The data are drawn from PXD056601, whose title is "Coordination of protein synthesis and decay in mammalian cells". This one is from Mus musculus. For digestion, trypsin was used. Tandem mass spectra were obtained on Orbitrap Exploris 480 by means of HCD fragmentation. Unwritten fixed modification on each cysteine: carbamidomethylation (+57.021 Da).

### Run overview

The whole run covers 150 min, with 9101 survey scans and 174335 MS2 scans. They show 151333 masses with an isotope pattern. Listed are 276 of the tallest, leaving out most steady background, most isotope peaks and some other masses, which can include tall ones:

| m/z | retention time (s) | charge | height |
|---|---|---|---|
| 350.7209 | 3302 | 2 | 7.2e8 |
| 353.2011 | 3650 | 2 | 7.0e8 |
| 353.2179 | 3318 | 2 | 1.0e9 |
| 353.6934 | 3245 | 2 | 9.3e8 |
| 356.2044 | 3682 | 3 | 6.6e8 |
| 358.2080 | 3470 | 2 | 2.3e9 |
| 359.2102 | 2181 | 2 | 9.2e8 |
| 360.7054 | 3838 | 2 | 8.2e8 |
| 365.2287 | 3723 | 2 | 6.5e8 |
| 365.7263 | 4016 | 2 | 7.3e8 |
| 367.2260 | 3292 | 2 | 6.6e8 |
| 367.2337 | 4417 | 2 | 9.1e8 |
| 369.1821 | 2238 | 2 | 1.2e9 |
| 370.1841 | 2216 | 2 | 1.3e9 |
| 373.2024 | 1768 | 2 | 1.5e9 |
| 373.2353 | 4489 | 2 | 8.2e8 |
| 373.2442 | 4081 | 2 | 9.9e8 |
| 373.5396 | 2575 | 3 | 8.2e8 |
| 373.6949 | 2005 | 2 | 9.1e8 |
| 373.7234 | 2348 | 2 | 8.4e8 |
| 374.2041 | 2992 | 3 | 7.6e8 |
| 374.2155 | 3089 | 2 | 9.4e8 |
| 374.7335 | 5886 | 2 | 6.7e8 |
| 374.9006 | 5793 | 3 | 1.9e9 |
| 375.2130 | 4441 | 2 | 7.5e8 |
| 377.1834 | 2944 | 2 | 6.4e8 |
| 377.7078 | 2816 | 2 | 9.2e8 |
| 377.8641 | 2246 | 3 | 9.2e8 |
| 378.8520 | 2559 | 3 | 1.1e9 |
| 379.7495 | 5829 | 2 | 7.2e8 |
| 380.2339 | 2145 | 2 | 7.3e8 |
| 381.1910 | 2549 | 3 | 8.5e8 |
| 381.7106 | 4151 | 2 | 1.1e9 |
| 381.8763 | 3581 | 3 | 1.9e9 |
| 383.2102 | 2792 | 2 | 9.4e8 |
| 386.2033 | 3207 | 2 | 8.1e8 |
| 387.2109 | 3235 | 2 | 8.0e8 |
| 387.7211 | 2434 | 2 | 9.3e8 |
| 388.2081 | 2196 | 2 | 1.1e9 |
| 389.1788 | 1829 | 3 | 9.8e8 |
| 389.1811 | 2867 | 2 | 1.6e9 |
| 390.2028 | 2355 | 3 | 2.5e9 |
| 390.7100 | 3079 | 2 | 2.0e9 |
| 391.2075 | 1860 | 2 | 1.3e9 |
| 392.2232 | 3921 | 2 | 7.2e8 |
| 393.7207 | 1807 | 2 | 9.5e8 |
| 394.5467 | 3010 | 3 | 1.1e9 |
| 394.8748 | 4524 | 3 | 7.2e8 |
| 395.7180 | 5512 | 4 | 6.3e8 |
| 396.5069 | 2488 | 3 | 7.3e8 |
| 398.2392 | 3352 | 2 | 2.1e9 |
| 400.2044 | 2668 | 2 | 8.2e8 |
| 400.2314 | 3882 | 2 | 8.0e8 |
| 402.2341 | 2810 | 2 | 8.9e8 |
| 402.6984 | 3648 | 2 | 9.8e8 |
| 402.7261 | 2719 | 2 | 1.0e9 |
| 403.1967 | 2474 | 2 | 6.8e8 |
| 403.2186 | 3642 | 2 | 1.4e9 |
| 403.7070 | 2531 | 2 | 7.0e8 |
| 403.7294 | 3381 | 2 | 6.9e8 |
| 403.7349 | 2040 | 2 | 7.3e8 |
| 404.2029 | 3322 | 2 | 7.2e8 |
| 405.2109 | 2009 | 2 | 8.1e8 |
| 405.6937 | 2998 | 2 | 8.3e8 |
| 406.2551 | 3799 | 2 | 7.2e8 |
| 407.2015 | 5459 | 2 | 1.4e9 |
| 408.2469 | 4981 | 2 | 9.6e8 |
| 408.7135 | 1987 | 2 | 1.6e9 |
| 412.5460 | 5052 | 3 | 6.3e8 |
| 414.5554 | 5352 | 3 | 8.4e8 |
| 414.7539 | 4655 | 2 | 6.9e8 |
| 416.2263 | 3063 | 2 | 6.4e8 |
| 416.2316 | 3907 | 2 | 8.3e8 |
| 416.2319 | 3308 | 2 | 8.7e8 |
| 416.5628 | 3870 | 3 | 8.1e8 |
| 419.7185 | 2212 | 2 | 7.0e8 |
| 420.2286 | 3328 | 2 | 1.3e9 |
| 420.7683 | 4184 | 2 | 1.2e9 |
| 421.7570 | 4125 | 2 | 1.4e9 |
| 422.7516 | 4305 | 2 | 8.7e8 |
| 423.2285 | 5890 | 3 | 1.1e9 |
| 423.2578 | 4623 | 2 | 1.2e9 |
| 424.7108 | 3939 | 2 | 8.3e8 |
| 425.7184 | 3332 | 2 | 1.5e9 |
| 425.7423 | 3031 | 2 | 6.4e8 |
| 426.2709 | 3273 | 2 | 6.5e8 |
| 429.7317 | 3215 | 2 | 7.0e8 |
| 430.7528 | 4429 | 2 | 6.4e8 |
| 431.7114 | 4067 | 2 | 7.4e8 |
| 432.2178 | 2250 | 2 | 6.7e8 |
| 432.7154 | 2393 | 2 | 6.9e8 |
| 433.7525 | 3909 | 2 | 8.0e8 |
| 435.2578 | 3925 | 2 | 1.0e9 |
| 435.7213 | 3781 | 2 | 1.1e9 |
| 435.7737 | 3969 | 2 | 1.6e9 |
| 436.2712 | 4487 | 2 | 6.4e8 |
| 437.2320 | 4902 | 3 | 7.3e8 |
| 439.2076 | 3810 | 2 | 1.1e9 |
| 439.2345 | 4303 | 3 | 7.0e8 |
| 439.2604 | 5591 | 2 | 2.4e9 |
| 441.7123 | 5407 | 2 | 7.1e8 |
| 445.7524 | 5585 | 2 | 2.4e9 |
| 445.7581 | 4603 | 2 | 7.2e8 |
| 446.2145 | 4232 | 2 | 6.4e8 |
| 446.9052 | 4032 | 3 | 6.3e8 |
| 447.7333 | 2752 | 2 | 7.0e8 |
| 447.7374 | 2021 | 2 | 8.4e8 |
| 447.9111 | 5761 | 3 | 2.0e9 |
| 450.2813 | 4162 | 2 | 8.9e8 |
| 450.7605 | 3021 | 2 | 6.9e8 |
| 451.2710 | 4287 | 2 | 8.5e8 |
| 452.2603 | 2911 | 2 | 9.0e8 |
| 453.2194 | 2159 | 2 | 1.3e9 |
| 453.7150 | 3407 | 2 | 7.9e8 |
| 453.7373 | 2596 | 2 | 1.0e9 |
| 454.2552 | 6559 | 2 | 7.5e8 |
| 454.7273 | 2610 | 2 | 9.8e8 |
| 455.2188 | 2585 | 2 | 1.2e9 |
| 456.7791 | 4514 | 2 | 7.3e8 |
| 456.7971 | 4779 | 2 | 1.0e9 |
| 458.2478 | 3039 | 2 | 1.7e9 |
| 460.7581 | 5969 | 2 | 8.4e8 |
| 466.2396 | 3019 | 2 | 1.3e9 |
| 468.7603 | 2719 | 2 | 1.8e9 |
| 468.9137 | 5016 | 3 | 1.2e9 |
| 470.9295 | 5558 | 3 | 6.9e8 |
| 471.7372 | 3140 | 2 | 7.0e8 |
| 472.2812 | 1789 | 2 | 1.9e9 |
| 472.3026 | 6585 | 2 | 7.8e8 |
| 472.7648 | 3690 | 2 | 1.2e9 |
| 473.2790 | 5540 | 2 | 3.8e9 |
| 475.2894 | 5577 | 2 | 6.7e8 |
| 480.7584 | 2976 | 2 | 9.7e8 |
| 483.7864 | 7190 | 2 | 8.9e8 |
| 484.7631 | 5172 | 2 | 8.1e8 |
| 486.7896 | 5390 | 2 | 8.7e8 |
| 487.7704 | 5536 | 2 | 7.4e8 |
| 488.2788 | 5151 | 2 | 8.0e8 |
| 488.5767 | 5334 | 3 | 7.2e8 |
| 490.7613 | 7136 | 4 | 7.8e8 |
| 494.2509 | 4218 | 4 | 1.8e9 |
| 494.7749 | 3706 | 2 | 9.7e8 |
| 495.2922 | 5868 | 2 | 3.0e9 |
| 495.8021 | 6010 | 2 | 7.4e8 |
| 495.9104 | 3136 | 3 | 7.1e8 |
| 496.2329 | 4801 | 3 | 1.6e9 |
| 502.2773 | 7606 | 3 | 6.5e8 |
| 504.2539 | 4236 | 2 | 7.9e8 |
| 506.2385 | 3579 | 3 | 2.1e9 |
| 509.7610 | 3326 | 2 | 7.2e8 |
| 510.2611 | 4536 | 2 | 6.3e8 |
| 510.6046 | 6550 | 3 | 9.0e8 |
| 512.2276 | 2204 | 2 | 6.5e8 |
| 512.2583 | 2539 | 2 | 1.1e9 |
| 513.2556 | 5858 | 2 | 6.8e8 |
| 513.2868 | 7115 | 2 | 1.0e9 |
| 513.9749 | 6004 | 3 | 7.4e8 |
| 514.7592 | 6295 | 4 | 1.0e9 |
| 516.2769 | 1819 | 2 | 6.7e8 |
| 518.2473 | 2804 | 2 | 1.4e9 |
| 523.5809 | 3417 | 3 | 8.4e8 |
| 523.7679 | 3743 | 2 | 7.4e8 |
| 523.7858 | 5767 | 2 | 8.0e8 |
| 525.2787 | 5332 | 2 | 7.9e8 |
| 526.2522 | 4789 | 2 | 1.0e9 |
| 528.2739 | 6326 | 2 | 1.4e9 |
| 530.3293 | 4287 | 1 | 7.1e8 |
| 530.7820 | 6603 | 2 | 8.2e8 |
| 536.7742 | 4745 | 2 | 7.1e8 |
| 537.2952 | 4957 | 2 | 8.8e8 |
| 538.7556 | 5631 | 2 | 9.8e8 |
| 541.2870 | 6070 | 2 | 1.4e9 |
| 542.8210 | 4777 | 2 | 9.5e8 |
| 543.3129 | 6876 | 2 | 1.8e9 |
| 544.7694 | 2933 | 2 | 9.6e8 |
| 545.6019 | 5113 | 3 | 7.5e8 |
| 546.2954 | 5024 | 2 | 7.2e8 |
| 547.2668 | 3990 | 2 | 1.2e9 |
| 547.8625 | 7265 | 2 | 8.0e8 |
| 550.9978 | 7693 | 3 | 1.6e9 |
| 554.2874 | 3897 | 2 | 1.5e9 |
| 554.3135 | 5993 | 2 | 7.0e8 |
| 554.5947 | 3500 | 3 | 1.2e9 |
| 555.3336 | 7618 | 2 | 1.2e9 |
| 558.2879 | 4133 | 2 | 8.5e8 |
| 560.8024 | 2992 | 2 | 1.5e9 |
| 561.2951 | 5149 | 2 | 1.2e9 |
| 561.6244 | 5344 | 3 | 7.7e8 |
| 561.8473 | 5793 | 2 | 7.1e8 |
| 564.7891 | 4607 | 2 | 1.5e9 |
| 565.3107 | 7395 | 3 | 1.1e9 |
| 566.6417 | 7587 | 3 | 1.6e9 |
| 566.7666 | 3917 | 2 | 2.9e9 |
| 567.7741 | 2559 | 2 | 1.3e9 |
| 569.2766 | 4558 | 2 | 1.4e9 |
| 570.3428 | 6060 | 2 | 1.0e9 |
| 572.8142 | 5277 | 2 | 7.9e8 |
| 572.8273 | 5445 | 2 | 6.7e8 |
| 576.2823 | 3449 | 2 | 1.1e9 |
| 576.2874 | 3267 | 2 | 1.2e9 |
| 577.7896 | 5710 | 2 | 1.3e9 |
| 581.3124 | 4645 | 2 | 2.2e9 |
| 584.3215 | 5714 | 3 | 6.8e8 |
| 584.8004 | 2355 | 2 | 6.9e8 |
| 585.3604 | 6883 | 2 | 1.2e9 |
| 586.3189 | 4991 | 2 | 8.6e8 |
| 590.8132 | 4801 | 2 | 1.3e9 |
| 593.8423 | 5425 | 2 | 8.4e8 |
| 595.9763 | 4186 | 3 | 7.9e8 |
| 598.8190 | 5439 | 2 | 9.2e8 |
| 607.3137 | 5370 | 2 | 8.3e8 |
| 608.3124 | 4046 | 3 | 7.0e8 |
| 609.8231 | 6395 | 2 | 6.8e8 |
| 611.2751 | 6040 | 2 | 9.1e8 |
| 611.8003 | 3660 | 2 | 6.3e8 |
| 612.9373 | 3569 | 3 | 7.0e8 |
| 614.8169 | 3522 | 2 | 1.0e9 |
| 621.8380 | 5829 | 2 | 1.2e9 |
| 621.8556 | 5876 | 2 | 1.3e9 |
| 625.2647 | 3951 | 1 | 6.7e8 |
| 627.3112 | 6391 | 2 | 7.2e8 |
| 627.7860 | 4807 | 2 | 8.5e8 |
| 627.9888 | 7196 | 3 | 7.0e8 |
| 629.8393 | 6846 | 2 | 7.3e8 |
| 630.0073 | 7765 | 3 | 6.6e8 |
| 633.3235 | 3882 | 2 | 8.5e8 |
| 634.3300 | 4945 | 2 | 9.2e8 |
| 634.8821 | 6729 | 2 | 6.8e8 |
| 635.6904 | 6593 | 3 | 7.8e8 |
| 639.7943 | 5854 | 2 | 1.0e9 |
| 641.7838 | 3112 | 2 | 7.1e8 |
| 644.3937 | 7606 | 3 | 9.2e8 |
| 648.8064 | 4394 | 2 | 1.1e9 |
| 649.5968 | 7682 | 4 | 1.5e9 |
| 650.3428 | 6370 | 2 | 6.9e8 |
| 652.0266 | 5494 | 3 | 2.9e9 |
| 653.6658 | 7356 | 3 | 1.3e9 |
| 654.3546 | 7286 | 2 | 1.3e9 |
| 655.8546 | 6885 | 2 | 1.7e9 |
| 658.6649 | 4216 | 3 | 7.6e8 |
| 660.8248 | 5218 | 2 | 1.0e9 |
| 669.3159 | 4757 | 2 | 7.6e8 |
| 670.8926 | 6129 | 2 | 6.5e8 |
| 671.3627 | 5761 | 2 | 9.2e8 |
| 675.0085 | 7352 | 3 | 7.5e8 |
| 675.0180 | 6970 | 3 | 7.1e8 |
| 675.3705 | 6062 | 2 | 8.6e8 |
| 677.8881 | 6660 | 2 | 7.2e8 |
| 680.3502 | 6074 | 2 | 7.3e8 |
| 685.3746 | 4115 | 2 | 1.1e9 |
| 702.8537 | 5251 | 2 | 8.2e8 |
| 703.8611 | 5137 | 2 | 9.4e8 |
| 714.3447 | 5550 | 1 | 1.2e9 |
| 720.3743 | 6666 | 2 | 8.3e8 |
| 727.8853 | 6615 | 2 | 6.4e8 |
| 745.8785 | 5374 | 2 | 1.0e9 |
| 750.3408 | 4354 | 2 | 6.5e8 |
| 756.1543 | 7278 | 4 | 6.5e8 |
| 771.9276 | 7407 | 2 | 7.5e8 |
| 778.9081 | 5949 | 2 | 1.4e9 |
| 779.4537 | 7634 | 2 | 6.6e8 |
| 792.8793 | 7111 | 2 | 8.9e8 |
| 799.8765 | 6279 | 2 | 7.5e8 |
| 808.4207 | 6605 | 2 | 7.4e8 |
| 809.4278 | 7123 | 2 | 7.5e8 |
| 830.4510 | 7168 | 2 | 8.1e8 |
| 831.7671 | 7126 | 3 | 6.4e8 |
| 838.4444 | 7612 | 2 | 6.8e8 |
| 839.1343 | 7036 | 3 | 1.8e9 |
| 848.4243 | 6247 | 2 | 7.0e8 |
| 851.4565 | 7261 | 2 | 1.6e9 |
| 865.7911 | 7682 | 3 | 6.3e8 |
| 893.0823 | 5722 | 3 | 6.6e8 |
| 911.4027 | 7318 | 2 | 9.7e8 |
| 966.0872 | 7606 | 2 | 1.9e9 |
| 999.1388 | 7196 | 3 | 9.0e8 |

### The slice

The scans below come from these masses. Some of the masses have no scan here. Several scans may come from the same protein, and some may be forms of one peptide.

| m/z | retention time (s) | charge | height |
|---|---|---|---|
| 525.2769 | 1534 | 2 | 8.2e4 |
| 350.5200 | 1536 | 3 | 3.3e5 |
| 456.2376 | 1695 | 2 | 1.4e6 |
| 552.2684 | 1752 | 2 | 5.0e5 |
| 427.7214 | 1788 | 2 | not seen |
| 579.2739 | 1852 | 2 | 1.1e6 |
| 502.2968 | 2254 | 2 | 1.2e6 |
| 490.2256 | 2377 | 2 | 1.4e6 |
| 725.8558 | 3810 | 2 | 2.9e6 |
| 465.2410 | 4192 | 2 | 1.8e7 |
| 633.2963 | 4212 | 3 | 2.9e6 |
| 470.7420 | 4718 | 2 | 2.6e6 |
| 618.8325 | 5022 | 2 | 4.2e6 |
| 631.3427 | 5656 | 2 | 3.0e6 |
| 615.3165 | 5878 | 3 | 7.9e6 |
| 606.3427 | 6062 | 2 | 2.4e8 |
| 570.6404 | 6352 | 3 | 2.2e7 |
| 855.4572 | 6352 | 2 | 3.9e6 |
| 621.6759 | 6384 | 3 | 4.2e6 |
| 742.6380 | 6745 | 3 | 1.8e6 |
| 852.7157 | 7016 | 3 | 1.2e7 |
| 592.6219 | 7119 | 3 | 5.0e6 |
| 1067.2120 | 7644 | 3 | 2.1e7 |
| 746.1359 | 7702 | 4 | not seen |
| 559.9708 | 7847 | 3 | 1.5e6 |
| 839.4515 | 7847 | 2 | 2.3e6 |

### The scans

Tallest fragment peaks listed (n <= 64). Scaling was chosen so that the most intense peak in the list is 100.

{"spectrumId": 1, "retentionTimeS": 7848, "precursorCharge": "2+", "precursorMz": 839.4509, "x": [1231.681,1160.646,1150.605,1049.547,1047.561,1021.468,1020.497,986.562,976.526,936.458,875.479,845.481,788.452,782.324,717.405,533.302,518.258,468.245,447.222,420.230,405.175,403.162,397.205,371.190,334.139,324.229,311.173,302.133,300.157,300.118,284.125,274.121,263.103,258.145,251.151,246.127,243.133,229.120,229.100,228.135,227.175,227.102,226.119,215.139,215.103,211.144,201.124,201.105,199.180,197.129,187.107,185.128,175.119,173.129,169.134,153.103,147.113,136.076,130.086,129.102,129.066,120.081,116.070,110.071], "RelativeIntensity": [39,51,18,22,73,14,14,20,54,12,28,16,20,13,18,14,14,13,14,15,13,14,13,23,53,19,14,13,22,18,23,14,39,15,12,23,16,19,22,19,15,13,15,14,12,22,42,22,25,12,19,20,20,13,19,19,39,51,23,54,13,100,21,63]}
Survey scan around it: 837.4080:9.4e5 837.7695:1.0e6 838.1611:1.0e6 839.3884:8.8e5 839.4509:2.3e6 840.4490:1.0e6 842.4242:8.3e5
Candidate: FDALALATSAALMNIR (confidence 99%)
Peak identities: 120.08 [imm. F], 175.12 [y1], 263.10 [b2], 300.16 [internal-DAL], 334.14 [b3], 371.19 [internal-DALA], 447.22 [b4], 518.26 [b5], 717.41 [y6], 788.45 [y7], 875.48 [y8], 976.53 [y9], 1047.56 [y10], 1160.65 [y11], 1231.68 [y12]

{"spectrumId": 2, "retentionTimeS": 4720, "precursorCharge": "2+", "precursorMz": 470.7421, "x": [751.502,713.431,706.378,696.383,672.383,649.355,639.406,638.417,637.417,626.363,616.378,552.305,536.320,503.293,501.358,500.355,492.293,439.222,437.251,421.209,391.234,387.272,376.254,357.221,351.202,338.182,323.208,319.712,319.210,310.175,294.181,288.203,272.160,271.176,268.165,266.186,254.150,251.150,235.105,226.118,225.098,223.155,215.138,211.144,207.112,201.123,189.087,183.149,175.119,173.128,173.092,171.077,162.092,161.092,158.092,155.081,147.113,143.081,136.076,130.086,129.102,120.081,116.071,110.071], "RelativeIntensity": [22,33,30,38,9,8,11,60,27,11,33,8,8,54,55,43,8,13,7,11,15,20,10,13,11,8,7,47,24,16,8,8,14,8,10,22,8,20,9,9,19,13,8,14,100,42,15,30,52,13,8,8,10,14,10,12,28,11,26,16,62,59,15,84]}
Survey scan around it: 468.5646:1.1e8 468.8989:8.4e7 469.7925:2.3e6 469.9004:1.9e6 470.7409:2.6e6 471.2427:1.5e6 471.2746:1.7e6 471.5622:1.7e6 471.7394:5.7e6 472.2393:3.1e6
Candidate: SFGPIEYK (confidence 99%)
Peak identities: 120.08 [imm. F], 129.10 [y1-H2O], 130.09 [y1-NH3], 136.08 [imm. Y], 147.11 [y1], 207.11 [a2], 235.11 [b2], 268.17 [internal-GPI], 310.18 [y2], 421.21 [y3-H2O], 439.22 [y3], 552.31 [y4], 649.36 [y5], 706.38 [y6]

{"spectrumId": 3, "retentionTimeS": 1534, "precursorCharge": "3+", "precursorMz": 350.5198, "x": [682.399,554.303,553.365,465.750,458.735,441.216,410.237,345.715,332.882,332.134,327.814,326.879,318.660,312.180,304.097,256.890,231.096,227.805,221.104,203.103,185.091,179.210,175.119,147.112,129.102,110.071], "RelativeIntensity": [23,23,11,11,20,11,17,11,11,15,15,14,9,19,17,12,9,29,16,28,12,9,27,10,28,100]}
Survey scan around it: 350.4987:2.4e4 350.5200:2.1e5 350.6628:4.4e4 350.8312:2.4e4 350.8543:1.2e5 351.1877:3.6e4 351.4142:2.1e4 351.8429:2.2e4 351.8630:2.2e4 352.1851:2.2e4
Candidate: TEHKLEHR (confidence 99%)
Peak identities: 110.07 [imm. H], 175.12 [y1], 203.10 [a2], 231.10 [b2], 312.18 [y2], 410.24 [y6 2+], 441.22 [y3], 465.75 [y7-H2O 2+], 554.30 [y4], 682.40 [y5]

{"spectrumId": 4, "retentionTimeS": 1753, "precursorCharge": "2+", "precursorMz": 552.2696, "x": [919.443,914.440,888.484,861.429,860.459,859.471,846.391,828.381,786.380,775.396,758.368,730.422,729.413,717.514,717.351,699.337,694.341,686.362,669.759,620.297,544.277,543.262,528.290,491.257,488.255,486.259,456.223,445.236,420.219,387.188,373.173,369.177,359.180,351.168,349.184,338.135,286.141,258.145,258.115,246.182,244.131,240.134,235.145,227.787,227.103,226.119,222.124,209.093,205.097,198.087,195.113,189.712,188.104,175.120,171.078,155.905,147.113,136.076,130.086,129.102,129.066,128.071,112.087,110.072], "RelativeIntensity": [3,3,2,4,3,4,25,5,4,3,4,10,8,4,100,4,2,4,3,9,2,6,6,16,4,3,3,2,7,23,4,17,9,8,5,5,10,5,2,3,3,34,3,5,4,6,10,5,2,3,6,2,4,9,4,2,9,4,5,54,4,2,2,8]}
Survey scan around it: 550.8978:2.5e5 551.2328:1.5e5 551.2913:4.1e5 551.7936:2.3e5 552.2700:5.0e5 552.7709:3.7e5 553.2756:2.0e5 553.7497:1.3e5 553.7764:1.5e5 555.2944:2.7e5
Candidate: EKEPEAASSR (confidence 99%)
Peak identities: 112.09 [imm. R-NH3], 175.12 [y1], 209.09 [internal-EP-H2O], 227.10 [internal-EP], 240.13 [b2-H2O], 258.15 [b2], 349.18 [y3], 359.18 [y7 2+], 369.18 [b3-H2O], 387.19 [b3], 420.22 [y4], 491.26 [y5], 543.26 [p-H2O 2+], 620.30 [y6], 699.34 [y7-H2O], 717.35 [y7], 828.38 [y8-H2O], 846.39 [y8]

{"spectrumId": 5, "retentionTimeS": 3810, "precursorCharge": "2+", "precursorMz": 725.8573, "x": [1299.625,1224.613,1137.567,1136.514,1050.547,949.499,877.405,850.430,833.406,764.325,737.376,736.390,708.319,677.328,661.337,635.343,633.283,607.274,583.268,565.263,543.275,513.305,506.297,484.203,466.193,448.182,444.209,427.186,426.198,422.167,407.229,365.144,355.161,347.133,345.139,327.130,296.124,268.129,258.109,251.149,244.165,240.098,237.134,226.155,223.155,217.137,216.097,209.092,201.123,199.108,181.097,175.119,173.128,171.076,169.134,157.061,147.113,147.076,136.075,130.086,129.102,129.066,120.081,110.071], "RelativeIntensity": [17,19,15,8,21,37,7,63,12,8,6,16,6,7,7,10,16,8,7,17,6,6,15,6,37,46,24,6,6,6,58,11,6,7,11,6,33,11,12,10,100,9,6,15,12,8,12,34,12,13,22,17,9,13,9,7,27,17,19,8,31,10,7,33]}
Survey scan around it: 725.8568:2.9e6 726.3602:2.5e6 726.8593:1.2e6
Candidate: EPSSTVNTEVYPK (confidence 99%)
Peak identities: 129.10 [y1-H2O], 130.09 [y1-NH3], 136.08 [imm. Y], 147.11 [y1], 173.13 [internal-TV-CO], 199.11 [a2], 201.12 [internal-TV], 209.09 [b2-H2O], 216.10 [internal-NT], 226.16 [y2-H2O], 244.17 [y2], 296.12 [b3-H2O], 327.13 [internal-NTE-H2O], 345.14 [internal-NTE], 407.23 [y3], 444.21 [internal-VNTE], 484.20 [b5-H2O], 506.30 [y4], 583.27 [b6-H2O], 635.34 [y5], 661.34 [y12 2+], 736.39 [y6], 833.41 [y7-NH3], 850.43 [y7], 949.50 [y8], 1050.55 [y9], 1224.61 [y11]

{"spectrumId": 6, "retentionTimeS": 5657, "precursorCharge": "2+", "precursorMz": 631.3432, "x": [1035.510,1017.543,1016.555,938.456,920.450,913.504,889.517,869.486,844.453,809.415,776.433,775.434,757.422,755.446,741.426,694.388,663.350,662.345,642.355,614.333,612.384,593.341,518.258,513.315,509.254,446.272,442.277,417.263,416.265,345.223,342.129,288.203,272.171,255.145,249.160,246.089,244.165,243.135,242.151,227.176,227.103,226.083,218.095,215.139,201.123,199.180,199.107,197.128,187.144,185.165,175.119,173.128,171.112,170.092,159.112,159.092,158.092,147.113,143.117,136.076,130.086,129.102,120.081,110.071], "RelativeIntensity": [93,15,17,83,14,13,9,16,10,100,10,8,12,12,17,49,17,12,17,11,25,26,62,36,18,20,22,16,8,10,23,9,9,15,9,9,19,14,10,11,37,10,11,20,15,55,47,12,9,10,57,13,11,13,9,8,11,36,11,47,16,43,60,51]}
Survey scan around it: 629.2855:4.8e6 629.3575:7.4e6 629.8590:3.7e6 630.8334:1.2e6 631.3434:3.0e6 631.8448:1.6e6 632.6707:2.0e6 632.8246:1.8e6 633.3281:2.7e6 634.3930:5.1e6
Candidate: LLPEDTFTVAR (confidence 99%)
Peak identities: 120.08 [imm. F], 143.12 [internal-VA-CO], 158.09 [y1-NH3], 171.11 [internal-VA], 173.13 [internal-TV-CO], 175.12 [y1], 199.11 [internal-PE-CO], 199.18 [a2], 201.12 [internal-TV], 227.10 [internal-PE], 227.18 [b2], 342.13 [internal-PED], 345.22 [y3], 446.27 [y4], 509.25 [y9-H2O 2+], 518.26 [y9 2+], 593.34 [y5], 694.39 [y6], 809.42 [y7], 920.45 [y8-H2O], 938.46 [y8], 1035.51 [y9]
Looks chimeric with: NMFQVIQPER (2+, m/z 631.32): 246.09 [b2], 642.36 [y5], 741.43 [y6], 869.49 [y7], 1016.56 [y8]

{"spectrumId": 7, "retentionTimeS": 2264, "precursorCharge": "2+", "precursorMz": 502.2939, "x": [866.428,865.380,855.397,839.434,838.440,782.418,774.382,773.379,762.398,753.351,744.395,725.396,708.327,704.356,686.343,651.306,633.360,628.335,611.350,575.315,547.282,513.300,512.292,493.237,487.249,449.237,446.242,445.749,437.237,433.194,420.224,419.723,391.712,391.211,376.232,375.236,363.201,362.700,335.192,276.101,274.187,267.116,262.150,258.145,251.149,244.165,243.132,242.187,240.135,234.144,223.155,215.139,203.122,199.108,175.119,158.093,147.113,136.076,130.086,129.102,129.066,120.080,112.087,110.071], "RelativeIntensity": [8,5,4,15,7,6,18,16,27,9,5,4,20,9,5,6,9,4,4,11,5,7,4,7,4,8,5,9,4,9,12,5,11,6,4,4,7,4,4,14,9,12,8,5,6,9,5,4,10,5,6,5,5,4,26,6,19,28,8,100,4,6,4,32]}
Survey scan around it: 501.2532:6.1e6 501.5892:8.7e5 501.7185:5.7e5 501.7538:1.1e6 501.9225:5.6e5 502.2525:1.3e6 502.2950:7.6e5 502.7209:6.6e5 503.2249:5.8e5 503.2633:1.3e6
Candidate: LKEAINTSK (confidence 99%)
Peak identities: 129.10 [y1-H2O], 130.09 [y1-NH3], 147.11 [y1], 234.14 [y2], 242.19 [b2], 335.19 [y3], 437.24 [y8-NH3 2+], 445.75 [y8 2+], 449.24 [y4], 633.36 [y6], 744.40 [y7-H2O], 762.40 [y7]

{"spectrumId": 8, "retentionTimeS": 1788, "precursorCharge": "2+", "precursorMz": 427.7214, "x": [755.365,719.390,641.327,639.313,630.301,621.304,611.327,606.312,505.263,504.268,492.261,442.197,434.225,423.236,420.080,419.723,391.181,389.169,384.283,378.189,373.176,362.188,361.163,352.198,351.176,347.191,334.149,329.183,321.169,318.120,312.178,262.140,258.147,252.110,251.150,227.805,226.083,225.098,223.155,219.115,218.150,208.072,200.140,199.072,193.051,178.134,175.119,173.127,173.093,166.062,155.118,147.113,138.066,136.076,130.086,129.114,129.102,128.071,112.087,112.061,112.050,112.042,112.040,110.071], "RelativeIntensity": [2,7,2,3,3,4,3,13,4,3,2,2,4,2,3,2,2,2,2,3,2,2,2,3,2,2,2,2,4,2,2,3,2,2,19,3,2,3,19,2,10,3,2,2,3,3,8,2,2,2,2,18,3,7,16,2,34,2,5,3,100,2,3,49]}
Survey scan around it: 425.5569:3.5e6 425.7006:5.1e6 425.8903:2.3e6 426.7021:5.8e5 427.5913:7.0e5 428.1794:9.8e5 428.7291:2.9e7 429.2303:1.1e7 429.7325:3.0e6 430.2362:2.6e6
Candidate: VNHLEDK (confidence 99%)
Peak identities: 110.07 [imm. H], 129.10 [y1-H2O], 130.09 [y1-NH3], 147.11 [y1], 262.14 [y2], 321.17 [y5 2+], 334.15 [b3-NH3], 351.18 [b3], 373.18 [y3-H2O], 378.19 [y6 2+], 391.18 [y3], 504.27 [y4], 641.33 [y5], 755.37 [y6]

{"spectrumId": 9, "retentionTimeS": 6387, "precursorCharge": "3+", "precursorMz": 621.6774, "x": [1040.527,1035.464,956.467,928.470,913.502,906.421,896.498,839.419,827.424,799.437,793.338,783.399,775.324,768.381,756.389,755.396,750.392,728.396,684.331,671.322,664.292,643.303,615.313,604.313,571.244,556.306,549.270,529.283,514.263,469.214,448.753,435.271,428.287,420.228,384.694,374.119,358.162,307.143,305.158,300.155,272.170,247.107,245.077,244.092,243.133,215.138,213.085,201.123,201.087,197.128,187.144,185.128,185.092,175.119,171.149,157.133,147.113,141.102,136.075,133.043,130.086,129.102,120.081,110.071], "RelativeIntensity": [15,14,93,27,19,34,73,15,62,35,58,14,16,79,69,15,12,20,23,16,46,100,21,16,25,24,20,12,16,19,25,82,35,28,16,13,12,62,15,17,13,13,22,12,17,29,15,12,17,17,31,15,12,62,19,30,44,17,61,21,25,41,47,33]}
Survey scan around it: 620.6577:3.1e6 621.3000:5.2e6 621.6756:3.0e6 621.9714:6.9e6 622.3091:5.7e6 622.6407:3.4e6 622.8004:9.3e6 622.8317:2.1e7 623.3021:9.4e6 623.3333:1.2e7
Candidate: NPSSNALVALPSFHPALK (confidence 90%)
Peak identities: 110.07 [imm. H], 120.08 [imm. F], 129.10 [y1-H2O], 130.09 [y1-NH3], 147.11 [y1], 428.29 [y4], 448.75 [y8 2+], 571.24 [b6], 684.33 [b7], 783.40 [b8], 896.50 [y8]

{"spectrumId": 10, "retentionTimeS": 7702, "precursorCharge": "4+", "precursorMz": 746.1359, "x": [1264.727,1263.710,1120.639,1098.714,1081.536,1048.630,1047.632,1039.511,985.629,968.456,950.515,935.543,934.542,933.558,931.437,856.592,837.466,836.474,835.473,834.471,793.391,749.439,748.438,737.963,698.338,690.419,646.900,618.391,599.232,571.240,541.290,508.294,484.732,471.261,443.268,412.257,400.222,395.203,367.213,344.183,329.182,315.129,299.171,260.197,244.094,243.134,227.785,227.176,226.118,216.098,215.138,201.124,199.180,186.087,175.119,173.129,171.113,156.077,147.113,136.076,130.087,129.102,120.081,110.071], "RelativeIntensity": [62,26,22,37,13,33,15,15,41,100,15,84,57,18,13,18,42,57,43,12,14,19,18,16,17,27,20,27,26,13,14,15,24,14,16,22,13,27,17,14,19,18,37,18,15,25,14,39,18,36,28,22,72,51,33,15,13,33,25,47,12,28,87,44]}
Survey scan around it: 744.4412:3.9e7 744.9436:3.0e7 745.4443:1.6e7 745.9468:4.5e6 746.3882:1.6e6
Candidate: ANILITELFDTELIGEGALPSYEHAHK (confidence 90%)
Peak identities: 110.07 [imm. H], 120.08 [imm. F], 129.10 [y1-H2O], 130.09 [y1-NH3], 136.08 [imm. Y], 147.11 [y1], 186.09 [b2], 244.09 [internal-GEG], 299.17 [b3], 315.13 [internal-GEGA], 344.18 [internal-ITE], 412.26 [b4], 484.73 [y8 2+], 698.34 [y13 2+], 968.46 [y8], 1081.54 [y9]

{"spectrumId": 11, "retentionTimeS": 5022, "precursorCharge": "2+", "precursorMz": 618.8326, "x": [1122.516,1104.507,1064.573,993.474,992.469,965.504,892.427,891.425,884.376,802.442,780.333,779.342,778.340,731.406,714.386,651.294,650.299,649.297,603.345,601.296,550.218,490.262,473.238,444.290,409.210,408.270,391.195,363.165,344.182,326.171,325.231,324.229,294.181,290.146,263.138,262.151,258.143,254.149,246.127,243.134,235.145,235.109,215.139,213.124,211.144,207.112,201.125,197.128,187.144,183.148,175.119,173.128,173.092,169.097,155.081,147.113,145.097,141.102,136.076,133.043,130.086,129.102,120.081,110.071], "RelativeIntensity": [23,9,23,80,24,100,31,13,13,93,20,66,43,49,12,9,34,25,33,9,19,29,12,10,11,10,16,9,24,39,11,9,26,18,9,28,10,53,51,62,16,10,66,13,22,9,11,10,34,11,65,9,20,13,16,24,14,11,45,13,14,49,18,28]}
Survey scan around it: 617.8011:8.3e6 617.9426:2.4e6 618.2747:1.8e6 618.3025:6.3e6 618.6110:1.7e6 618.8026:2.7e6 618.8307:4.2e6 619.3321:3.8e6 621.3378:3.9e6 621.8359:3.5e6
Candidate: ATVYAQLVESR (confidence 99%)
Peak identities: 136.08 [imm. Y], 145.10 [a2], 155.08 [b2-H2O], 173.09 [b2], 175.12 [y1], 254.15 [b3-H2O], 262.15 [y2], 363.17 [internal-YAQ], 391.20 [y3], 473.24 [y4-NH3], 490.26 [y4], 603.35 [y5], 731.41 [y6], 802.44 [y7], 965.50 [y8], 1064.57 [y9]

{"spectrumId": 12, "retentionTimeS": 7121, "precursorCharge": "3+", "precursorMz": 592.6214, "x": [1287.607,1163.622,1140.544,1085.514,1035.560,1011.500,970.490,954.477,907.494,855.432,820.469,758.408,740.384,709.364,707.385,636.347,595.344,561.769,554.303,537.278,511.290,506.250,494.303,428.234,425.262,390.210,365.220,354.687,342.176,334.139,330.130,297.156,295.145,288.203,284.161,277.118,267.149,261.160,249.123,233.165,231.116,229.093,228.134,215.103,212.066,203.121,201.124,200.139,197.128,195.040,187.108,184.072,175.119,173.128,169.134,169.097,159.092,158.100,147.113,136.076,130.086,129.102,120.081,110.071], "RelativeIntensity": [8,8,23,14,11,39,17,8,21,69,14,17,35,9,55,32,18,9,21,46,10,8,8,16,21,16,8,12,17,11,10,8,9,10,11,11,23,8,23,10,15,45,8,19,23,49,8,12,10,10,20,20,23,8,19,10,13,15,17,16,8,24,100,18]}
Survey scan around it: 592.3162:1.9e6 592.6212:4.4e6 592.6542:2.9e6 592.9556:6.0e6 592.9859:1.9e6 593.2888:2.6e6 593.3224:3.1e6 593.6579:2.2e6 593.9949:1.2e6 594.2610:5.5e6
Candidate: NNLFFEGVDWEHIR (confidence 99%)
Peak identities: 110.07 [imm. H], 120.08 [imm. F], 159.09 [imm. W], 175.12 [y1], 212.07 [b2-NH3], 229.09 [b2], 288.20 [y2], 334.14 [internal-FEG], 342.18 [b3], 425.26 [y3], 506.25 [y8 2+], 537.28 [y4-NH3], 554.30 [y4], 561.77 [y9-H2O 2+], 740.38 [y5], 954.48 [y7], 1011.50 [y8], 1140.54 [y9], 1287.61 [y10]
Looks chimeric with: MVPVSVQQSLAVFSQR (3+, m/z 592.65): 231.12 [b2], 390.21 [y3], 636.35 [y5], 707.39 [y6], 820.47 [y7], 907.49 [y8], 1035.56 [y9], 1163.62 [y10]

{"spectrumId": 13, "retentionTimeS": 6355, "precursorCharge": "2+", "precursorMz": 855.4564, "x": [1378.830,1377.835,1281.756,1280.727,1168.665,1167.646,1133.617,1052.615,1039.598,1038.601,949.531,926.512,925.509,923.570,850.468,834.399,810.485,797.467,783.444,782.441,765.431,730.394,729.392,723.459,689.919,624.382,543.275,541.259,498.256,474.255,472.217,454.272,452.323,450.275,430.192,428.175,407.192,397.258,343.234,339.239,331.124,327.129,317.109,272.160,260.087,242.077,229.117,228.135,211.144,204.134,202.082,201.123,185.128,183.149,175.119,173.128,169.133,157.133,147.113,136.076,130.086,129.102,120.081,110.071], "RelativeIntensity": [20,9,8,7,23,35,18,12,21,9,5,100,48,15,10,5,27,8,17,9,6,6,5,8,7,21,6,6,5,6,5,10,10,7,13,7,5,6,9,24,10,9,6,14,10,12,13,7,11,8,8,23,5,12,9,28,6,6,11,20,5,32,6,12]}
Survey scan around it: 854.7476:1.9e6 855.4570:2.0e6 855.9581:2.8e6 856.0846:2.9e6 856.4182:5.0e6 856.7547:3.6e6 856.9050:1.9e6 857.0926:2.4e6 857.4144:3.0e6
Candidate: IDSNLDELSVGLGHLK (confidence 99%)
Peak identities: 110.07 [imm. H], 129.10 [y1-H2O], 130.09 [y1-NH3], 147.11 [y1], 201.12 [a2], 228.14 [internal-GLG], 229.12 [b2], 317.11 [internal-DSN], 397.26 [y3], 430.19 [b4], 454.27 [y4], 543.28 [b5], 624.38 [y6], 723.46 [y7], 810.49 [y8], 923.57 [y9], 1052.62 [y10], 1167.65 [y11], 1280.73 [y12]
Looks chimeric with: YGGPPPDSVYSGQQPSVGTEIFVGK (3+, m/z 856.09): 204.13 [y2], 450.28 [y4], 472.22 [b5], 850.47 [y8], 949.53 [y9], 1133.62 [y11]

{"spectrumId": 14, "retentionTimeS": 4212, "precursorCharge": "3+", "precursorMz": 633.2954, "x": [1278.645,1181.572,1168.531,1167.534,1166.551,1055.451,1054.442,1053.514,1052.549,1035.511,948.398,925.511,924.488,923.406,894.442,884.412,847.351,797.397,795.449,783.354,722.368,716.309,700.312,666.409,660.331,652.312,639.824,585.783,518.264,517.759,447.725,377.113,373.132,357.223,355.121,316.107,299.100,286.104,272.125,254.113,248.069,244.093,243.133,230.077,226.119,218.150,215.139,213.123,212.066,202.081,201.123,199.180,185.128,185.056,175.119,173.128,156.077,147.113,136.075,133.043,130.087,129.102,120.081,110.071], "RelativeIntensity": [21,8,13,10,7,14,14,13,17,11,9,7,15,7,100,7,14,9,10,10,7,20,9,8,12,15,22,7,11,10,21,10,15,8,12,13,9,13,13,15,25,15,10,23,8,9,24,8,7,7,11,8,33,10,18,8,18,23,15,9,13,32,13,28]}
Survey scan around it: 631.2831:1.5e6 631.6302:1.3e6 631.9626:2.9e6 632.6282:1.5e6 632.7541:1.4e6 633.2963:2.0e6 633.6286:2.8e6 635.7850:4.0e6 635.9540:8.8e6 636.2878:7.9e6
Candidate: SCEATAPSSIPHIEENR (confidence 99%)
Peak identities: 110.07 [imm. H], 133.04 [imm. C(cam)], 175.12 [y1], 248.07 [b2], 254.11 [internal-PSS-H2O], 272.13 [internal-PSS], 373.13 [internal-EEN], 377.11 [b3], 447.73 [y7 2+], 639.82 [y11 2+], 660.33 [y5], 797.40 [y6], 894.44 [y7], 1278.65 [y11]

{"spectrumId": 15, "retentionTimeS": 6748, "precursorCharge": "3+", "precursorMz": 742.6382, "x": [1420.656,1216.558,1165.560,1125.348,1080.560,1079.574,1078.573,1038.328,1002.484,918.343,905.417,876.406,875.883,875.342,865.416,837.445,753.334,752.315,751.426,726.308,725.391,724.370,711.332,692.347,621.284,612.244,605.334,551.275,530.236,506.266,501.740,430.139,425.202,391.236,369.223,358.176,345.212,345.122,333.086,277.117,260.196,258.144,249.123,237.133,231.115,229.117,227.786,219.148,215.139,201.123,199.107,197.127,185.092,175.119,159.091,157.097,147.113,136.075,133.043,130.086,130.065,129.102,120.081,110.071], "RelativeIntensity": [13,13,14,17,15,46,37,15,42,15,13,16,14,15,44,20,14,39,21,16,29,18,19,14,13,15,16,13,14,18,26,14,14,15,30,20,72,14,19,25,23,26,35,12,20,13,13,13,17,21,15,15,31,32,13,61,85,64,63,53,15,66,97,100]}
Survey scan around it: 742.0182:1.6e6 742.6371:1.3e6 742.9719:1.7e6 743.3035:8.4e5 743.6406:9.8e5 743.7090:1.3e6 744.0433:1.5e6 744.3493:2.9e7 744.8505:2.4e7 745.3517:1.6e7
Candidate: SPCGDCEGFDVHIMDDMIK (confidence 99%)
Peak identities: 110.07 [imm. H], 120.08 [imm. F], 129.10 [y1-H2O], 130.09 [y1-NH3], 133.04 [imm. C(cam)], 147.11 [y1], 157.10 [a2], 185.09 [b2], 260.20 [y2], 333.09 [internal-CGD], 345.12 [b3], 391.24 [y3], 430.14 [internal-PCGD], 501.74 [y8 2+], 506.27 [y4], 551.28 [y9 2+], 621.28 [y5], 865.42 [y7], 918.34 [b16 2+], 1002.48 [y8], 1125.35 [b10], 1216.56 [y10], 1420.66 [y12]

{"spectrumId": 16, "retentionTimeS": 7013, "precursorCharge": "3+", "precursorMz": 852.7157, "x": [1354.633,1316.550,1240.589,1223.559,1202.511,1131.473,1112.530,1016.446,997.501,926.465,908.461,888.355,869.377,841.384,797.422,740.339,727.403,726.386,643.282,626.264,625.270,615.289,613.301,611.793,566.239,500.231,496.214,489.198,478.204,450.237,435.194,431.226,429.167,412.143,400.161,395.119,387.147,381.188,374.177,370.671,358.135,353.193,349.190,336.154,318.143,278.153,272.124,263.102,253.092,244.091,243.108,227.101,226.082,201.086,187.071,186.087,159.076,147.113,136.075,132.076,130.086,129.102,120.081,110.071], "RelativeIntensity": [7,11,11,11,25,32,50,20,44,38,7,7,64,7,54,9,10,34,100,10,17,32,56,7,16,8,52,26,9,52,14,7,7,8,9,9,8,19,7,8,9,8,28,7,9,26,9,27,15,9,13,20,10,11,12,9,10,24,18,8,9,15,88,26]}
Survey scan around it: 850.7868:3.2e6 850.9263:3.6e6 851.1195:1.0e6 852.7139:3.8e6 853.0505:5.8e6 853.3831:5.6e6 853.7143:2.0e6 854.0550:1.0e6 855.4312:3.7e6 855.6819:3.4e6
Candidate: GSVHDFPEFDANQDAEALYTAMK (confidence 99%)
Peak identities: 110.07 [imm. H], 120.08 [imm. F], 129.10 [y1-H2O], 130.09 [y1-NH3], 136.08 [imm. Y], 147.11 [y1], 159.08 [internal-DA-CO], 186.09 [internal-AN], 187.07 [internal-DA], 201.09 [internal-AE], 227.10 [internal-PE], 243.11 [internal-NQ], 244.09 [internal-QD], 253.09 [internal-HD], 263.10 [internal-DF], 272.12 [internal-AEA], 278.15 [y2], 318.14 [internal-YTA-H2O], 336.15 [internal-YTA], 349.19 [y3], 353.19 [a4], 358.14 [internal-NQD], 370.67 [b7 2+], 381.19 [b4], 400.16 [internal-HDF], 435.19 [b8 2+], 450.24 [y4], 478.20 [b5-H2O], 489.20 [internal-DFPE], 496.21 [b5], 566.24 [b10 2+], 611.79 [y11-H2O 2+], 613.30 [y5], 615.29 [a6], 625.27 [b6-H2O], 643.28 [b6], 726.39 [y6], 740.34 [b7], 797.42 [y7], 841.38 [a8], 869.38 [b8], 908.46 [y8-H2O], 926.47 [y8], 997.50 [y9], 1016.45 [b9], 1112.53 [y10], 1131.47 [b10], 1202.51 [b11], 1223.56 [y11-NH3], 1240.59 [y11], 1316.55 [b12], 1354.63 [y12]

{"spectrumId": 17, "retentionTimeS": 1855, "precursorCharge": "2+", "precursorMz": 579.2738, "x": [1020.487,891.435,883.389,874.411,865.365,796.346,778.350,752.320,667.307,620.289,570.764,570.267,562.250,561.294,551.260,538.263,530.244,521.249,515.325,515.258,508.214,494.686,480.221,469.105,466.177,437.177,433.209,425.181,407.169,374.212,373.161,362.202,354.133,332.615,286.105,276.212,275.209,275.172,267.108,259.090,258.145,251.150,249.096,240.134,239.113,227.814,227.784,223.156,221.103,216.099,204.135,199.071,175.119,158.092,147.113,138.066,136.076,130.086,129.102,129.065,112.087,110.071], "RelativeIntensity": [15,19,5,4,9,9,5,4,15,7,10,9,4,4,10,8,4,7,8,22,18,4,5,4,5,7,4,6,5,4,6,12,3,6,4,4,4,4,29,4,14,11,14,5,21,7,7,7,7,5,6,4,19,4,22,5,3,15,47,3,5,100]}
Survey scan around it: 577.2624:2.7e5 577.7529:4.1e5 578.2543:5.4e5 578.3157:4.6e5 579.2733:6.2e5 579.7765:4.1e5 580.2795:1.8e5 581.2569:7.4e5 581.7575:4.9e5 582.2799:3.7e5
Candidate: HEGTIEESQK (confidence 99%)
Peak identities: 110.07 [imm. H], 129.10 [y1-H2O], 130.09 [y1-NH3], 147.11 [y1], 216.10 [internal-SQ], 239.11 [a2], 249.10 [b2-H2O], 258.15 [y2-NH3], 259.09 [internal-EE], 267.11 [b2], 275.17 [y2], 362.20 [y3], 407.17 [b4-H2O], 425.18 [b4], 538.26 [b5], 570.27 [p-H2O 2+], 570.76 [p-NH3 2+], 620.29 [y5], 667.31 [b6], 778.35 [b7-H2O], 796.35 [b7], 865.37 [b8-H2O], 874.41 [y8-NH3], 883.39 [b8], 891.44 [y8], 1020.49 [y9]

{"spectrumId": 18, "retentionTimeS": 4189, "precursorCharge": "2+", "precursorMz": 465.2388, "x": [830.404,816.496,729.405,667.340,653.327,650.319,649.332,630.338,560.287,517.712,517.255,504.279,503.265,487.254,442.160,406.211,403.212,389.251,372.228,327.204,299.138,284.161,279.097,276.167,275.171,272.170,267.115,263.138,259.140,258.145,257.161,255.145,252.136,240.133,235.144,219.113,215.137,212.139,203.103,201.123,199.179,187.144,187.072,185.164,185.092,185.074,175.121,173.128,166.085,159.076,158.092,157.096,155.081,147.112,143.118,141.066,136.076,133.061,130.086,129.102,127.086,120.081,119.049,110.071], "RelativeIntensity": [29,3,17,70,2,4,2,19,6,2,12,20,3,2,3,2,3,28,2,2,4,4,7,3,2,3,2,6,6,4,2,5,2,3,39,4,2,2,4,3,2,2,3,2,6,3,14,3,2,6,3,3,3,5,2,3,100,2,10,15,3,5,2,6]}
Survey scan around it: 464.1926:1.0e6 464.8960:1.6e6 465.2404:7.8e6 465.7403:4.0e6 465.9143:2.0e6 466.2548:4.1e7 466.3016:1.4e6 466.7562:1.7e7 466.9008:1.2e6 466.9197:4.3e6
Candidate: VYYDLTR (confidence 98%)
Peak identities: 136.08 [imm. Y], 158.09 [y1-NH3], 175.12 [y1], 187.14 [internal-LT-CO], 215.14 [internal-LT], 235.14 [a2], 259.14 [y2-NH3], 263.14 [b2], 276.17 [y2], 279.10 [internal-YD], 372.23 [y3-NH3], 389.25 [y3], 442.16 [internal-YYD], 487.25 [y4-NH3], 504.28 [y4], 649.33 [y5-H2O], 650.32 [y5-NH3], 667.34 [y5], 830.40 [y6]

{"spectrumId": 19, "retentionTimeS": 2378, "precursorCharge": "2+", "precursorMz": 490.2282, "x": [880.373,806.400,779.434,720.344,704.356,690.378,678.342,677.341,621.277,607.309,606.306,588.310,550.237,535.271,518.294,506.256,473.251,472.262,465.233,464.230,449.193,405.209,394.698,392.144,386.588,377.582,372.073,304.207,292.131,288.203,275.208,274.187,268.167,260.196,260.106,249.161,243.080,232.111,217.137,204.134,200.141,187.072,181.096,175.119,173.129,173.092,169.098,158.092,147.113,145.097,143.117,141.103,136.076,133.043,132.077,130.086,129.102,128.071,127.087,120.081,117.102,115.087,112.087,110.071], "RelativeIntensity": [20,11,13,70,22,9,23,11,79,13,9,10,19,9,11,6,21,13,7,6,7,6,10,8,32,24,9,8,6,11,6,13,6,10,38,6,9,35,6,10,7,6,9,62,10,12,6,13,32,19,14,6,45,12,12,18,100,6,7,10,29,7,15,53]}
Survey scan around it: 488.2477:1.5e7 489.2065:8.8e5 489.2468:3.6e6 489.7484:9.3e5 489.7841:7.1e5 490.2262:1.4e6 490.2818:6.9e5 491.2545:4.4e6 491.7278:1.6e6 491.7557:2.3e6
Candidate: VCVATCNR (confidence 99%)
Peak identities: 112.09 [imm. R-NH3], 133.04 [imm. C(cam)], 158.09 [y1-NH3], 175.12 [y1], 232.11 [a2], 260.11 [b2], 449.19 [y3], 550.24 [y4], 621.28 [y5], 720.34 [y6], 880.37 [y7]

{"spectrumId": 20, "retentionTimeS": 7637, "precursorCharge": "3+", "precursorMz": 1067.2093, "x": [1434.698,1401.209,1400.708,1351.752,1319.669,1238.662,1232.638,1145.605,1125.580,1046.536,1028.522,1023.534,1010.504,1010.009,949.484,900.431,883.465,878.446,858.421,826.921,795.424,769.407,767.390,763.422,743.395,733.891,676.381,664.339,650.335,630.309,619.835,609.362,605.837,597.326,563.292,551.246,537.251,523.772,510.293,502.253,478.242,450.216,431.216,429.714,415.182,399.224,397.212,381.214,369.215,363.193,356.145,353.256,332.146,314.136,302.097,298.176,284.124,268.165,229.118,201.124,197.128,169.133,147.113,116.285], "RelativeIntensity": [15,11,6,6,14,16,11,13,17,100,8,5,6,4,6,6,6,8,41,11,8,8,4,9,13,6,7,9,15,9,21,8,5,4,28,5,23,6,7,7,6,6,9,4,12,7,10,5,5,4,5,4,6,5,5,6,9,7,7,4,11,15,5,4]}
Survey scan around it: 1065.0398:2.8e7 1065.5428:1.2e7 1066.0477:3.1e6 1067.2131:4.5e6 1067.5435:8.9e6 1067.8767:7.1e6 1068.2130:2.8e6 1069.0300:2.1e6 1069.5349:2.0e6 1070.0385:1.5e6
Candidate: GHHVAQLDPLGILDADLDSSVPADIISSTDK (confidence 99%)
Peak identities: 147.11 [y1], 169.13 [internal-VP-CO], 197.13 [internal-VP], 201.12 [internal-IS], 229.12 [internal-LD], 268.17 [internal-PLG], 284.12 [internal-PAD], 302.10 [internal-DAD], 314.14 [b3-H2O], 332.15 [b3], 399.22 [internal-GILD], 415.18 [internal-LDAD], 429.71 [b8 2+], 431.22 [b4], 450.22 [y4], 478.24 [b9 2+], 502.25 [b5], 510.29 [internal-PADII], 523.77 [y10 2+], 537.25 [y5], 563.29 [b11 2+], 597.33 [internal-PADIIS], 609.36 [internal-PLGILD], 619.84 [b12 2+], 630.31 [b6], 650.34 [y6], 676.38 [b13 2+], 733.89 [b14 2+], 743.40 [b7], 763.42 [y7], 769.41 [b15 2+], 826.92 [b16 2+], 858.42 [b8], 878.45 [y8], 883.47 [b17 2+], 949.48 [y9], 1028.52 [y10-H2O], 1046.54 [y10], 1125.58 [b11], 1145.61 [y11], 1232.64 [y12], 1238.66 [b12], 1319.67 [y13], 1351.75 [b13], 1434.70 [y14]

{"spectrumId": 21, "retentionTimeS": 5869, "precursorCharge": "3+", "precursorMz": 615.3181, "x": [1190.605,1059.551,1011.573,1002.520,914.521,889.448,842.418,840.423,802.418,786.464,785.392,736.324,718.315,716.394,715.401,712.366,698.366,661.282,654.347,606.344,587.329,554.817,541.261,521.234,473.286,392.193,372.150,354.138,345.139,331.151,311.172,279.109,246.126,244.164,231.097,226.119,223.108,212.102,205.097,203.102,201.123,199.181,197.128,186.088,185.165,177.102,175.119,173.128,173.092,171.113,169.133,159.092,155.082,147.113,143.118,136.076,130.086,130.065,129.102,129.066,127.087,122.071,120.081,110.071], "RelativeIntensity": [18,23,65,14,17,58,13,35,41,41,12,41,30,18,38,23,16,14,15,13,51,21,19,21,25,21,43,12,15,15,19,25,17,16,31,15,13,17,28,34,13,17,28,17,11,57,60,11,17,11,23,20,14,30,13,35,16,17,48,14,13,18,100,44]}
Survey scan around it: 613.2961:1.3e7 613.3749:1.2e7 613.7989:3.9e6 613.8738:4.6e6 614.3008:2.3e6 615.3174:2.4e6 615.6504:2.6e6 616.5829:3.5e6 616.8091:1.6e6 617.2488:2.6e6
Candidate: TENPVIMGLSSQNGQLR (confidence 99%)
Peak identities: 175.12 [y1], 203.10 [a2], 231.10 [b2], 311.17 [internal-NPV], 345.14 [b3], 473.29 [y4], 541.26 [b5], 587.33 [y5], 654.35 [b6], 698.37 [y6-NH3], 785.39 [b7], 802.42 [y7], 842.42 [b8], 889.45 [y8], 1002.52 [y9], 1059.55 [y10], 1190.61 [y11]

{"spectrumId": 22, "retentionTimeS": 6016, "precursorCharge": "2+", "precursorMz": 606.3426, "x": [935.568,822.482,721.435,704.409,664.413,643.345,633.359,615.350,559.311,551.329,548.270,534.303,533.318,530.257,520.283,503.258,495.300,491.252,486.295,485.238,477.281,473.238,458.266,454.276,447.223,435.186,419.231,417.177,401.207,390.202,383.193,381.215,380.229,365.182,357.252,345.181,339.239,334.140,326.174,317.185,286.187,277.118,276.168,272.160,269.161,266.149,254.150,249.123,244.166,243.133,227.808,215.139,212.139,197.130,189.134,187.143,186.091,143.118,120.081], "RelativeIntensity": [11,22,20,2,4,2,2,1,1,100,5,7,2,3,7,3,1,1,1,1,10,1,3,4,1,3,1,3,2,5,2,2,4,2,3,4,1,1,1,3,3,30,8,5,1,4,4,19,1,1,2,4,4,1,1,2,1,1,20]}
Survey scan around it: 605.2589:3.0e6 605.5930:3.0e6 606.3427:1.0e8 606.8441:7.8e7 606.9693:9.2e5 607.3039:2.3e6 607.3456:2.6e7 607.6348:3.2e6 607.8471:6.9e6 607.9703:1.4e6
Candidate: unknown

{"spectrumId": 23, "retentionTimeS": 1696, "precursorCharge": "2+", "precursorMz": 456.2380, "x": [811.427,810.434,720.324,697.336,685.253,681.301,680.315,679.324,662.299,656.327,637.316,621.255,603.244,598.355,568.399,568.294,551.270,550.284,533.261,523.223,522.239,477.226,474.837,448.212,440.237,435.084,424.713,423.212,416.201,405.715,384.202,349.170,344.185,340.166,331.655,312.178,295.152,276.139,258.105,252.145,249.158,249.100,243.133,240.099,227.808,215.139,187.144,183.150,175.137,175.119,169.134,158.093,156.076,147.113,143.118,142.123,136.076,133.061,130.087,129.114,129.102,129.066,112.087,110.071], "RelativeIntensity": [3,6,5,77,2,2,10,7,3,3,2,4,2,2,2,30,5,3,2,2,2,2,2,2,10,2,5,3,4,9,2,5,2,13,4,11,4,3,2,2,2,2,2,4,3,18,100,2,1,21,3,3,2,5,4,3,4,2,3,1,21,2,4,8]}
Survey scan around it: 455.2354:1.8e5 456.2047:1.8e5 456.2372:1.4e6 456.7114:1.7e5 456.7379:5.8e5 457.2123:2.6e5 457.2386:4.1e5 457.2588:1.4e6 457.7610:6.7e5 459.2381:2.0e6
Candidate: TLEQQHR (confidence 99%)
Peak identities: 110.07 [imm. H], 112.09 [imm. R-NH3], 129.11 [imm. R], 158.09 [y1-NH3], 175.12 [y1], 187.14 [a2], 215.14 [b2], 243.13 [internal-LE], 276.14 [y4-NH3 2+], 295.15 [y2-NH3], 312.18 [y2], 340.17 [y5-H2O 2+], 344.19 [b3], 349.17 [y5 2+], 405.72 [y6 2+], 423.21 [y3-NH3], 440.24 [y3], 523.22 [internal-EQQH], 550.28 [y4-H2O], 551.27 [y4-NH3], 568.29 [y4], 679.32 [y5-H2O], 680.32 [y5-NH3], 697.34 [y5], 720.32 [b6-NH3]

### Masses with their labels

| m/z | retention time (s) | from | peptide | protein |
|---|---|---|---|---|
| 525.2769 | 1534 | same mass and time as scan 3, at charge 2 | TEHKLEHR | Znf280c |
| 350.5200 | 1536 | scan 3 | TEHKLEHR | Znf280c |
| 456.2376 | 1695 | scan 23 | TLEQQHR | Txndc11 |
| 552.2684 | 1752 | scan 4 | EKEPEAASSR | Usp39 |
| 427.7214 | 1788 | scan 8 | VNHLEDK | Prmt7 |
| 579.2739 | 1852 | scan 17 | HEGTIEESQK | Znf280c |
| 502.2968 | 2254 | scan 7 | LKEAINTSK | Snap29 |
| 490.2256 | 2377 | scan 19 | VCVATCNR | Gne |
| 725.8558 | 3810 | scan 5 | EPSSTVNTEVYPK | Snap29 |
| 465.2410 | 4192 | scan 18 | VYYDLTR | Ogdh |
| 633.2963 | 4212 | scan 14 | SCEATAPSSIPHIEENR | Txndc11 |
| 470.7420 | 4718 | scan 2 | SFGPIEYK | Txndc11 |
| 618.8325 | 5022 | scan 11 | ATVYAQLVESR | Prmt7 |
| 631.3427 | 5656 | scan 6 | LLPEDTFTVAR | Txndc11 |
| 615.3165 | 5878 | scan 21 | TENPVIMGLSSQNGQLR | Ddx6 |
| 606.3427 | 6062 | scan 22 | not assigned | - |
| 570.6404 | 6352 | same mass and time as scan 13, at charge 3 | IDSNLDELSVGLGHLK | Snap29 |
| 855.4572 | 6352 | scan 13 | IDSNLDELSVGLGHLK | Snap29 |
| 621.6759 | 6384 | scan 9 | NPSSNALVALPSFHPALK | Znf280c |
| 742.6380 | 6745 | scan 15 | SPCGDCEGFDVHIMDDMIK | Prmt7 |
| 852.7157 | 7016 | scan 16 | GSVHDFPEFDANQDAEALYTAMK | Anxa6 |
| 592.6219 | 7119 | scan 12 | NNLFFEGVDWEHIR | Stk38 |
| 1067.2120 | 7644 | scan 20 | GHHVAQLDPLGILDADLDSSVPADIISSTDK | Ogdh |
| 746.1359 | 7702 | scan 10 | ANILITELFDTELIGEGALPSYEHAHK | Prmt7 |
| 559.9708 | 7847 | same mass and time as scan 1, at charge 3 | FDALALATSAALMNIR | Gne |
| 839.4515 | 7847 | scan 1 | FDALALATSAALMNIR | Gne |

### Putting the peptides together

- Scans 1 and 19: 2 peptides of Bifunctional UDP-N-acetylglucosamine 2-epimerase/N-acetylmannosamine kinase (Gne, Q91WG8). These scans cover residues 12-19 and 114-129 of its 722 residues.
- Scans 2, 6, 14 and 23: 4 peptides of Thioredoxin domain-containing protein 11 (Txndc11, Q8K2W3). These scans cover residues 186-193, 536-552, 704-714 and 841-847 of its 948 residues.
- Scans 3, 9 and 17: 3 peptides of Zinc finger protein 280C (Znf280c, Q6P3Y5). These scans cover residues 106-123, 309-318 and 493-500 of its 742 residues.
- Scans 5, 7 and 13: 3 peptides of Synaptosomal-associated protein 29 (Snap29, Q9ERB0). These scans cover residues 146-154, 181-193 and 204-219 of its 260 residues.
- Scans 8, 10, 11 and 15: 4 peptides of Protein arginine N-methyltransferase 7 (Prmt7, Q922X9). These scans cover residues 138-164, 178-188, 445-451 and 532-550 of its 692 residues.
- Scans 18 and 20: 2 peptides of 2-oxoglutarate dehydrogenase complex component E1 (Ogdh, Q60597). These scans cover residues 141-171 and 908-914 of its 1023 residues.